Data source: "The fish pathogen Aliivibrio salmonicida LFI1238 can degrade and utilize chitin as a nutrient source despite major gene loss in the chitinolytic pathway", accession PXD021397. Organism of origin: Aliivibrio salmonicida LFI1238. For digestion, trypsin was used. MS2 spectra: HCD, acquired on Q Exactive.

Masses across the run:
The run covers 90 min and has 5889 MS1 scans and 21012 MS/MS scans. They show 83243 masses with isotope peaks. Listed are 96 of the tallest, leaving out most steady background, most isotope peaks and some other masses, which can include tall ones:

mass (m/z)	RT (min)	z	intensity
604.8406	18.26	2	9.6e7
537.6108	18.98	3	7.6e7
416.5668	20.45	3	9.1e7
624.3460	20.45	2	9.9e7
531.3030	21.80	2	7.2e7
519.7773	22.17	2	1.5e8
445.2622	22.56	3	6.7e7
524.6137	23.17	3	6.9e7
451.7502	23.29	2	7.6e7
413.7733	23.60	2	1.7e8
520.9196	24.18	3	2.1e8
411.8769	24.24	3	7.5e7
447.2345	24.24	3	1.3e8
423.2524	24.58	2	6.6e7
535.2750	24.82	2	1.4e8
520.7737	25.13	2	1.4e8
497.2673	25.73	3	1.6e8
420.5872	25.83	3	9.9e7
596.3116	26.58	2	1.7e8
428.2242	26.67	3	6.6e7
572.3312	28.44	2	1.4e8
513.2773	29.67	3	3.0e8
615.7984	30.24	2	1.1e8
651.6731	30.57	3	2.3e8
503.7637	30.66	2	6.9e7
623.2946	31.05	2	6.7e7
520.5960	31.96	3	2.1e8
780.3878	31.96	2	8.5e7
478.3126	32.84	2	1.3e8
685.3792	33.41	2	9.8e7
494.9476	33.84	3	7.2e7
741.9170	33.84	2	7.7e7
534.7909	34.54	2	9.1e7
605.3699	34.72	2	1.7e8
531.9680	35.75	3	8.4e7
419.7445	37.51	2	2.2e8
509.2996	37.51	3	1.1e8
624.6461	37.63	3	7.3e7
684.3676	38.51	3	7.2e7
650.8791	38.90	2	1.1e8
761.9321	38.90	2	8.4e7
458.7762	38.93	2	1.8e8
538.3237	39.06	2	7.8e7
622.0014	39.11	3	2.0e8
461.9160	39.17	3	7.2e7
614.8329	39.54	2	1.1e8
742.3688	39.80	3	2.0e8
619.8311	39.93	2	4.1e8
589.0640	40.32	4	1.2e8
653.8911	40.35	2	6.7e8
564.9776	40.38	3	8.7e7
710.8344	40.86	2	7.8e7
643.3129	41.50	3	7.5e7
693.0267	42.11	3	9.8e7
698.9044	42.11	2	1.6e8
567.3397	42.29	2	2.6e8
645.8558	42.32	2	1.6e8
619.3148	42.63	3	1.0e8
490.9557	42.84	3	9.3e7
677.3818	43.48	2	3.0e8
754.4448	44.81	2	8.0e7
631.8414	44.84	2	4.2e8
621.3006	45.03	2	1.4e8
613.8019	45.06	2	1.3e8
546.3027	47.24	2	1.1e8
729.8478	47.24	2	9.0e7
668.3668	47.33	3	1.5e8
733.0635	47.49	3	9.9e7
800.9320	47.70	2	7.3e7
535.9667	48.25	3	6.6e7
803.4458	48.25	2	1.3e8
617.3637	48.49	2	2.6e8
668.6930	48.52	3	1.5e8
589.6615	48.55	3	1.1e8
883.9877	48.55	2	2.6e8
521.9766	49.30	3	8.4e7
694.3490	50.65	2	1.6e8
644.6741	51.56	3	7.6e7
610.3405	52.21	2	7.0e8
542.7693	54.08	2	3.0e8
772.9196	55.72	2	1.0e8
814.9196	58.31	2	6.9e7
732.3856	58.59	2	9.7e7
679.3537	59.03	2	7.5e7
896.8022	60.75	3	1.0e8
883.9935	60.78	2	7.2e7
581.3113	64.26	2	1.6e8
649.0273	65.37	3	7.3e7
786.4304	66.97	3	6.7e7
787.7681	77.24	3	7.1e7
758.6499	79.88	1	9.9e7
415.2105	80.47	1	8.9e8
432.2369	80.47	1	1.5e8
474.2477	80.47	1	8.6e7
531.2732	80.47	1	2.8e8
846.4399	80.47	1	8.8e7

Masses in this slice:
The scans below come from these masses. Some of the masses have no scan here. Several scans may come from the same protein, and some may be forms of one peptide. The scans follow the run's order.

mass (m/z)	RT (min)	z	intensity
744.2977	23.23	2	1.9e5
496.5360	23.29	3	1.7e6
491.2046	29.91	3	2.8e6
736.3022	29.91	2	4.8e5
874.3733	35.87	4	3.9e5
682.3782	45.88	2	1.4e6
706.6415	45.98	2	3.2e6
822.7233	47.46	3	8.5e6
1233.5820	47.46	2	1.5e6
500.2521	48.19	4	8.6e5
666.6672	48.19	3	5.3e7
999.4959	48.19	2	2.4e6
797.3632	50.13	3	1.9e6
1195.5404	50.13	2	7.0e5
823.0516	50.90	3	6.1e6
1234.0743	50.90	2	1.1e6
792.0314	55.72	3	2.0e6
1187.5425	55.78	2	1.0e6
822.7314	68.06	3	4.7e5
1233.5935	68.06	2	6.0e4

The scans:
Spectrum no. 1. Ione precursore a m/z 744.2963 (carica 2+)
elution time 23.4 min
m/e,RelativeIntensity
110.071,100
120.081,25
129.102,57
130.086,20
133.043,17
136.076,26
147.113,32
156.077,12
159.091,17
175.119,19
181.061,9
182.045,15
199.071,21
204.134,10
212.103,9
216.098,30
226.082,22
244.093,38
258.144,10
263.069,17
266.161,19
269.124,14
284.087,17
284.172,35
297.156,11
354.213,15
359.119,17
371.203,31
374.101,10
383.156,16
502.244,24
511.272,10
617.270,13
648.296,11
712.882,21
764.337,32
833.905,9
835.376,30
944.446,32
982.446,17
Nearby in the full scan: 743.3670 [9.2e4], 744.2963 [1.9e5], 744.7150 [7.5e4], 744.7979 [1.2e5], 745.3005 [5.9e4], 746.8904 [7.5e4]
Possible sequences:
1. NEDM[+15.9949]FAFDSMHK | 90%
Assigned peaks:
immonium H: 110.071
immonium F: 120.081
y1-H2O: 129.102
y1-NH3: 130.086
y1: 147.113
a2: 216.098
b2-H2O: 226.082
b2: 244.093
int(DM[+15.9949]): 263.069
y2-H2O: 266.161
y2: 284.172
b3: 359.119
y4: 502.244
y5: 617.270
y6: 764.337
y7: 835.376
y8: 982.446

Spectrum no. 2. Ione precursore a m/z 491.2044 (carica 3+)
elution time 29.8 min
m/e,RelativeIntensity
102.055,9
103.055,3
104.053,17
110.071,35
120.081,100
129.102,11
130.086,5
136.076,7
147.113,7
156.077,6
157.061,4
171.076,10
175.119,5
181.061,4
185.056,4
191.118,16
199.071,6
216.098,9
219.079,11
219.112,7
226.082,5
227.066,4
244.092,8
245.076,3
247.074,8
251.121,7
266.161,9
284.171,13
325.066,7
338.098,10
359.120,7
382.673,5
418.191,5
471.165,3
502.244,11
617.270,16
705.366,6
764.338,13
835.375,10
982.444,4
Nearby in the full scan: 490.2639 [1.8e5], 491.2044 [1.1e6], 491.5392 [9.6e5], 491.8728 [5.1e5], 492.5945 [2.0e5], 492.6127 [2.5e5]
Against scan 1, the neutral mass is about 15.99 Da lighter. The peaks in common include scan 1's b3, y1, y2, y4, y5, y6, y7 and y8.
Possible sequences:
1. NEDMFAFDSMHK | 99%
Assigned peaks:
immonium E: 102.055
immonium M: 104.053
immonium H: 110.071
immonium F: 120.081
y1-H2O: 129.102
y1-NH3: 130.086
y1: 147.113
int(FA-CO): 191.118
a2: 216.098
int(SM): 219.079
int(FA): 219.112
b2-H2O: 226.082
b2-NH3: 227.066
b2: 244.092
int(ED): 245.076
int(DM): 247.074
y2-H2O: 266.161
y2: 284.171
b3: 359.120
y6 2+: 382.673
y7 2+: 418.191
int(DSMH): 471.165
y4: 502.244
y5: 617.270
y6: 764.338
y7: 835.375
y8: 982.444

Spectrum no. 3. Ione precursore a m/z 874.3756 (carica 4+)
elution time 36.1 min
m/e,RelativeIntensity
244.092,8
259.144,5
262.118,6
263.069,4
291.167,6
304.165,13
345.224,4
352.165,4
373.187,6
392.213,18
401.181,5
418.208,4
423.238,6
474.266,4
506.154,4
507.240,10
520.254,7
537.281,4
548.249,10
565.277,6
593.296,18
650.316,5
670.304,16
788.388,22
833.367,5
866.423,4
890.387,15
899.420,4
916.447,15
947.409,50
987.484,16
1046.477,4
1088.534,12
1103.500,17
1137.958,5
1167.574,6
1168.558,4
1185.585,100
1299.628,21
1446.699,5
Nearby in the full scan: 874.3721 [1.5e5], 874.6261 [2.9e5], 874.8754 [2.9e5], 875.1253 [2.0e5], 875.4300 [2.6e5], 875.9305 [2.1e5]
Possible sequences:
1. NEDM[+15.9949]FAFDSM[+15.9949]HKDQFSVSGSVGVGGYYDTGSK | 90%
Assigned peaks:
b2: 244.092
y3: 291.167
y4: 392.213
b4: 506.154
y5: 507.240
y6: 670.304
y7: 833.367
y8: 890.387
y9: 947.409
y10: 1046.477
y11: 1103.500
b20-H2O 2+: 1137.958

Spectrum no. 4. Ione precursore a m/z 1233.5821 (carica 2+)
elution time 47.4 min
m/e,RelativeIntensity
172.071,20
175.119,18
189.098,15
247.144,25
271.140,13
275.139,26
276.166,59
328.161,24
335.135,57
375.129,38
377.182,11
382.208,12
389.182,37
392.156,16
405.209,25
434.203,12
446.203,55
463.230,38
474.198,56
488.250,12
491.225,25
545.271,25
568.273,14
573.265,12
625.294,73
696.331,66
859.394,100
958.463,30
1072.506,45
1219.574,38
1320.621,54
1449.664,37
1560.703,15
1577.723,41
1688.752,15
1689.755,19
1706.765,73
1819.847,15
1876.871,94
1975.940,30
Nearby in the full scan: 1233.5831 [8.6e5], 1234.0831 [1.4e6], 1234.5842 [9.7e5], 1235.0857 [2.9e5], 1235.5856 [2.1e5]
Possible sequences:
1. GVNGYVGIEQETFNVYAGYETR | 99%
Assigned peaks:
int(NG): 172.071
y1: 175.119
b3: 271.140
y2: 276.166
b4: 328.161
int(NGY): 335.135
int(NVY): 377.182
y3: 405.209
int(VNGY): 434.203
a5: 463.230
b5-NH3: 474.198
b5: 491.225
y4: 568.273
b6-NH3: 573.265
y5: 625.294
y6: 696.331
y7: 859.394
y8: 958.463
y9: 1072.506
y10: 1219.574
y11: 1320.621
y12: 1449.664
y13-NH3: 1560.703
y13: 1577.723
y14-H2O: 1688.752
y14-H2O isotope: 1689.755
y14: 1706.765
y15: 1819.847
y16: 1876.871
y17: 1975.940

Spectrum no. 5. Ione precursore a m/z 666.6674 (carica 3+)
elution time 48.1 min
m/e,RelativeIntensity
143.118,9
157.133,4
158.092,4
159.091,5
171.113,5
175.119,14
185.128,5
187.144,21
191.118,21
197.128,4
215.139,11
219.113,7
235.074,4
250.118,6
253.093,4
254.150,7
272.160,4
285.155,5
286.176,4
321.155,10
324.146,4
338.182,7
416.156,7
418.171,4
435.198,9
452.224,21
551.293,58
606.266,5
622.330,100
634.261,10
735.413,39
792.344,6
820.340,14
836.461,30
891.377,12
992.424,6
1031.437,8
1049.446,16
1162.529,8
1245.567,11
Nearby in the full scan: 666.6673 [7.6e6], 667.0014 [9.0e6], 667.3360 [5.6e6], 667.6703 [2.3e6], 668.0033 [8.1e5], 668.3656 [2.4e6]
Possible sequences:
1. AFYDHWATGLTLAVNYR | 99%
Assigned peaks:
int(GL-CO): 143.118
int(LA-CO): 157.133
y1-NH3: 158.092
immonium W: 159.091
int(GL): 171.113
y1: 175.119
int(LA): 185.128
int(LT-CO): 187.144
a2: 191.118
int(LT-H2O): 197.128
int(LT): 215.139
b2: 219.113
int(DH): 253.093
int(TGL-H2O): 254.150
int(TGL): 272.160
int(AVN): 285.155
int(TLA): 286.176
y2-NH3: 321.155
int(HW): 324.146
y2: 338.182
int(YDH): 416.156
y3-NH3: 435.198
y3: 452.224
y4: 551.293
a5: 606.266
y5: 622.330
b5: 634.261
y6: 735.413
a6: 792.344
b6: 820.340
y7: 836.461
b7: 891.377
b8: 992.424
b9-H2O: 1031.437
b9: 1049.446
b10: 1162.529
b11-H2O: 1245.567

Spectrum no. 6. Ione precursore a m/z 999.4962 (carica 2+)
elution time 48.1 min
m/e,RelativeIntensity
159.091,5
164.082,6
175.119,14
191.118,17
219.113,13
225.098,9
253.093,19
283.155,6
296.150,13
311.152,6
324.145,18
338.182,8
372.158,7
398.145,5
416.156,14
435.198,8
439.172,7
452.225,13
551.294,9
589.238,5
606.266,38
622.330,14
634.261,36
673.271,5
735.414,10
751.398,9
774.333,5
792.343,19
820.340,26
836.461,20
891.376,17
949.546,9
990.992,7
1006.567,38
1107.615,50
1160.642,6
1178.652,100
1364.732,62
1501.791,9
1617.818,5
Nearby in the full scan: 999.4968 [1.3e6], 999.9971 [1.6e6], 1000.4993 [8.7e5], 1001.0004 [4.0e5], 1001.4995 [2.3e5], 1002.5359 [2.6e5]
Same neutral mass as scan 5, in a different charge state and at about the same time. Recurring here: scan 5's b7, y1, y2, y3, y4, y5, y6 and y7.
Possible sequences:
1. AFYDHWATGLTLAVNYR | 99%
Assigned peaks:
immonium W: 159.091
y1: 175.119
a2: 191.118
b2: 219.113
int(DH-CO): 225.098
int(DH): 253.093
int(HW-CO): 296.150
int(HW): 324.145
y2: 338.182
int(YDH): 416.156
y3-NH3: 435.198
int(DHW): 439.172
y3: 452.225
y4: 551.294
a5: 606.266
y5: 622.330
b5: 634.261
y6: 735.414
y13 2+: 751.398
a6: 792.343
b6: 820.340
y7: 836.461
b7: 891.376
y8: 949.546
y9: 1006.567
y10: 1107.615
y11-H2O: 1160.642
y11: 1178.652
y12: 1364.732
y13: 1501.791

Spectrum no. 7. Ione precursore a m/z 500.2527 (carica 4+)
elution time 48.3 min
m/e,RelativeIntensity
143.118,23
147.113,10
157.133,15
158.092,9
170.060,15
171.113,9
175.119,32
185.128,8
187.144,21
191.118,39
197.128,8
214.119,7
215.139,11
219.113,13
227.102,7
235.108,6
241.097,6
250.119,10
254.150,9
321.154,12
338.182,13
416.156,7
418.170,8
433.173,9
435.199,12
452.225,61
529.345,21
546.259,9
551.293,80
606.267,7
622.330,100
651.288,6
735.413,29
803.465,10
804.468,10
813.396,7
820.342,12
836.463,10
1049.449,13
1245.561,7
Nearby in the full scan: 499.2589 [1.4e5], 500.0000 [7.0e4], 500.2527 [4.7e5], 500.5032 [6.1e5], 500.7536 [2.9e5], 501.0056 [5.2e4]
The same neutral mass as scan 5, in a different charge state and at about the same time. Recurring here: scan 5's b9, y1, y2, y3, y4, y5, y6 and y7.
Possible sequences:
1. AFYDHWATGLTLAVNYR | 99%
Assigned peaks:
int(GL-CO): 143.118
int(LA-CO): 157.133
y1-NH3: 158.092
int(GL): 171.113
y1: 175.119
int(LA): 185.128
int(LT-CO): 187.144
a2: 191.118
int(LT-H2O): 197.128
int(VN): 214.119
int(LT): 215.139
b2: 219.113
y2-NH3: 321.154
y2: 338.182
int(YDH): 416.156
y3-NH3: 435.199
y3: 452.225
y4: 551.293
y5: 622.330
y6: 735.413
b6: 820.342
y7: 836.463
b9: 1049.449
b11-H2O: 1245.561

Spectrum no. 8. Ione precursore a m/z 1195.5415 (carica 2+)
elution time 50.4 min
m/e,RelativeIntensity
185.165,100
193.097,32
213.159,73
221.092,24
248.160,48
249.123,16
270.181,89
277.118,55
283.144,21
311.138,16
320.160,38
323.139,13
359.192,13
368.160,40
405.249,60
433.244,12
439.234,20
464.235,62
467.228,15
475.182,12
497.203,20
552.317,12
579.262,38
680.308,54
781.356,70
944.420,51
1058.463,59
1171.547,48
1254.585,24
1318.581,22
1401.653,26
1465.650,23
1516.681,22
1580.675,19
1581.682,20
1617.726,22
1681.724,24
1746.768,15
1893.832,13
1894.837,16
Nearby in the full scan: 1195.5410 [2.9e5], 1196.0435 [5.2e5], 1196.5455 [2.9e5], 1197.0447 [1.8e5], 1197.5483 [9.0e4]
Possible sequences:
1. IVGYFETDFM[+15.9949]LNYTTDSETK | 99%
Assigned peaks:
a2: 185.165
int(GY-CO): 193.097
b2: 213.159
int(GY): 221.092
y2: 248.160
int(FE-CO): 249.123
b3: 270.181
int(FE): 277.118
int(YF-CO): 283.144
int(YF): 311.138
int(VGY): 320.160
y3-H2O: 359.192
int(GYF): 368.160
a4: 405.249
b4: 433.244
y4: 464.235
int(VGYF): 467.228
int(GYFE): 497.203
y5: 579.262
y6: 680.308
y7: 781.356
y8: 944.420
y9: 1058.463
y10: 1171.547
y11-CH4SO: 1254.585
y11: 1318.581
y12-CH4SO: 1401.653
y12: 1465.650
y13-CH4SO: 1516.681
y13: 1580.675
y13 isotope: 1581.682
y14-CH4SO: 1617.726
y14: 1681.724
y15-CH4SO: 1746.768
y16-CH4SO: 1893.832
y16-CH4SO isotope: 1894.837

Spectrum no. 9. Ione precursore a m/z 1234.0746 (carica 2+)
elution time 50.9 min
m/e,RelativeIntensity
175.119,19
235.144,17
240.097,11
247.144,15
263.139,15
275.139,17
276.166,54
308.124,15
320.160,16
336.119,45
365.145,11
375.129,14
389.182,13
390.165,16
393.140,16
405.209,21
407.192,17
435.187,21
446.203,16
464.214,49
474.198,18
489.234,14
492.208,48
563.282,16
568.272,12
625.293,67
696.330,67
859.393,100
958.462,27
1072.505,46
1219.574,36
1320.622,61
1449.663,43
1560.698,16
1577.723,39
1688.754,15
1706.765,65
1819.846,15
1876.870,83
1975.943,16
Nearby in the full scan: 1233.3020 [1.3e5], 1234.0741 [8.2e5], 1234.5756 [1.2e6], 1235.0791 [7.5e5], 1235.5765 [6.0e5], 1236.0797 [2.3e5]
Compared with scan 4, this peptide measures about 0.98 Da heavier. The peaks in common include that scan's y10, y11, y12, y13, y14, y15, y16 and y17. Shifted by that mass: scan 4's b5 to 492.208.
Possible sequences:
1. GVN[+0.9840]GYVGIEQETFNVYAGYETR | 90%
Assigned peaks:
y1: 175.119
int(YV-CO): 235.144
int(YV): 263.139
y2: 276.166
int(GYV): 320.160
int(N[+0.9840]GY): 336.119
y3: 405.209
int(VN[+0.9840]GY): 435.187
a5: 464.214
b5-H2O: 474.198
b5: 492.208
y4: 568.272
y5: 625.293
y6: 696.330
y7: 859.393
y8: 958.462
y9: 1072.505
y10: 1219.574
y11: 1320.622
y12: 1449.663
y13-NH3: 1560.698
y13: 1577.723
y14-H2O: 1688.754
y14: 1706.765
y15: 1819.846
y16: 1876.870
y17: 1975.943

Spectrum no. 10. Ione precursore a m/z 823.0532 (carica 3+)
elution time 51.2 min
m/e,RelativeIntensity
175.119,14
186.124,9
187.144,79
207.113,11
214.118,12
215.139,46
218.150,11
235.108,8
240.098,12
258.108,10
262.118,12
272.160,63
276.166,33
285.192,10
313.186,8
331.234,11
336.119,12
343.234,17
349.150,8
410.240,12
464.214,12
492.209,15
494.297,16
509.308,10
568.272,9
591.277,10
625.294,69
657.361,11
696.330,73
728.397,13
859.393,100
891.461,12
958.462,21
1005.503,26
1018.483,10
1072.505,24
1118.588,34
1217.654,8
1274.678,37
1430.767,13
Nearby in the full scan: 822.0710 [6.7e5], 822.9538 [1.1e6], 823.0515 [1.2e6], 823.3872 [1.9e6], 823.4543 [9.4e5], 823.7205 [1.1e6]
The same neutral mass as scan 9, at another charge and at about the same time. Recurring here: that scan's y1, y2, y4, y5, y6, y7, y8 and y9.
Possible sequences:
1. GVN[+0.9840]GYVGIEQETFNVYAGYETR | 90%
Assigned peaks:
y1: 175.119
int(NV-CO): 186.124
int(YA-CO): 207.113
int(NV): 214.118
int(YA): 235.108
int(EQ-H2O): 240.098
int(EQ): 258.108
int(FN): 262.118
y2: 276.166
int(N[+0.9840]GY): 336.119
a5: 464.214
b5: 492.209
y4: 568.272
b6: 591.277
y5: 625.294
y6: 696.330
y7: 859.393
y8: 958.462
b10: 1018.483
y9: 1072.505

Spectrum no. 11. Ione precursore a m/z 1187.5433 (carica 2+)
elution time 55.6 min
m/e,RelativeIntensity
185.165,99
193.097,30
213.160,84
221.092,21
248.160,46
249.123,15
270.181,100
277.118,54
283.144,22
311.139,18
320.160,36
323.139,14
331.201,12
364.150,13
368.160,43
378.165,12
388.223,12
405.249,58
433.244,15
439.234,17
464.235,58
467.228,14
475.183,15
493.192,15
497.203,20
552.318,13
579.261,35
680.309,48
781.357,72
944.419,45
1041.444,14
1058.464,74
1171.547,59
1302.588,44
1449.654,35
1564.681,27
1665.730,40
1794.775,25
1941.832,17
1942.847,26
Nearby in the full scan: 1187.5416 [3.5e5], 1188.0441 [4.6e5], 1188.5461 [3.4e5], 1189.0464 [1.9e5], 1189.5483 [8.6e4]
Relative to scan 8, the neutral mass is about 16.00 Da lighter. Recurring here: that scan's y2, y4, y5, y6, y7, y8, y9 and y10. Moved by the same mass: scan 8's y11 to 1302.588, y12 to 1449.654, y13 to 1564.681, y14 to 1665.730.
Possible sequences:
1. IVGYFETDFMLNYTTDSETK | 99%
Assigned peaks:
a2: 185.165
int(GY-CO): 193.097
b2: 213.160
int(GY): 221.092
y2: 248.160
int(FE-CO): 249.123
b3: 270.181
int(FE): 277.118
int(YF-CO): 283.144
int(YF): 311.139
int(VGY): 320.160
int(TDF): 364.150
int(GYF): 368.160
int(FET): 378.165
a4: 405.249
b4: 433.244
y4: 464.235
int(VGYF): 467.228
int(FETD): 493.192
int(GYFE): 497.203
y5: 579.261
y6: 680.309
y7: 781.357
y8: 944.419
y9-NH3: 1041.444
y9: 1058.464
y10: 1171.547
y11: 1302.588
y12: 1449.654
y13: 1564.681
y14: 1665.730
y15: 1794.775
y16: 1941.832
y16 isotope: 1942.847

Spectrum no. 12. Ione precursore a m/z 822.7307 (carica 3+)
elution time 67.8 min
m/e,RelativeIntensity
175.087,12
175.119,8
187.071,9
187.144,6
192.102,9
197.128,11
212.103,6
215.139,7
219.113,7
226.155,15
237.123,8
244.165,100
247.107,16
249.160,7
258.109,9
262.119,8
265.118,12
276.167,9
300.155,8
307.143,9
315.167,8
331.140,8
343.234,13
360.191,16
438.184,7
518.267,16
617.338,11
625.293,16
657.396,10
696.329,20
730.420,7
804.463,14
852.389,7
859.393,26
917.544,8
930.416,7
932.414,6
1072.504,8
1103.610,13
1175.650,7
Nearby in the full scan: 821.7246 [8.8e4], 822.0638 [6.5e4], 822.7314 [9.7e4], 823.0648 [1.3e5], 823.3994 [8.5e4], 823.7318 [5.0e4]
The same neutral mass as scan 4, at another charge, but 20 min later. Recurring here: that scan's y1, y2, y5, y6, y7 and y9.
Possible sequences:
1. GVNGYVGIEQETFNVYAGYETR | 90%
Assigned peaks:
y1: 175.119
y2: 276.167
y5: 625.293
y6: 696.329
y7: 859.393
y16-NH3 2+: 930.416
y9: 1072.504

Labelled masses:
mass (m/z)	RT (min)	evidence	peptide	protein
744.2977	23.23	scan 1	NEDM[+15.9949]FAFDSMHK	Outer membrane protein (B6EJ86)
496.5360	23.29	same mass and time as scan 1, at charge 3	NEDM[+15.9949]FAFDSMHK	Outer membrane protein (B6EJ86)
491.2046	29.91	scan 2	NEDMFAFDSMHK	Outer membrane protein (B6EJ86)
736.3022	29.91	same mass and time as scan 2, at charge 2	NEDMFAFDSMHK	Outer membrane protein (B6EJ86)
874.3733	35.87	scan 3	NEDM[+15.9949]FAFDSM[+15.9949]HKDQFSVSGSVGVGGYYDTGSK	Outer membrane protein (B6EJ86)
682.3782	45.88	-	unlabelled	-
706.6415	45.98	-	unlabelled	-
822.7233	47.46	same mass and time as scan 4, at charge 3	GVNGYVGIEQETFNVYAGYETR	Outer membrane protein (B6EJ86)
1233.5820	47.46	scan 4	GVNGYVGIEQETFNVYAGYETR	Outer membrane protein (B6EJ86)
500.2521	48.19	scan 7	AFYDHWATGLTLAVNYR	Outer membrane protein (B6EJ86)
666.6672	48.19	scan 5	AFYDHWATGLTLAVNYR	Outer membrane protein (B6EJ86)
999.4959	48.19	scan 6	AFYDHWATGLTLAVNYR	Outer membrane protein (B6EJ86)
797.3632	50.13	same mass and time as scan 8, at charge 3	IVGYFETDFM[+15.9949]LNYTTDSETK	Outer membrane protein (B6EJ86)
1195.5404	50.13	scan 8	IVGYFETDFM[+15.9949]LNYTTDSETK	Outer membrane protein (B6EJ86)
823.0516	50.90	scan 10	GVN[+0.9840]GYVGIEQETFNVYAGYETR	Outer membrane protein (B6EJ86)
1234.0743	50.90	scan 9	GVN[+0.9840]GYVGIEQETFNVYAGYETR	Outer membrane protein (B6EJ86)
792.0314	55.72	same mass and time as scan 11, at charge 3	IVGYFETDFMLNYTTDSETK	Outer membrane protein (B6EJ86)
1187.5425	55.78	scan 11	IVGYFETDFMLNYTTDSETK	Outer membrane protein (B6EJ86)
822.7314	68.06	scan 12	GVNGYVGIEQETFNVYAGYETR	Outer membrane protein (B6EJ86)
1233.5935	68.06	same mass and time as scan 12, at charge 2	GVNGYVGIEQETFNVYAGYETR	Outer membrane protein (B6EJ86)

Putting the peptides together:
- Scans 1, 2, 3, 4, 5, 6, 7, 8, 9, 10, 11 and 12: 5 peptides of Outer membrane protein (VSAL_I1132, B6EJ86). These scans cover residues 29-77, 81-100 and 194-215 of its 332 residues.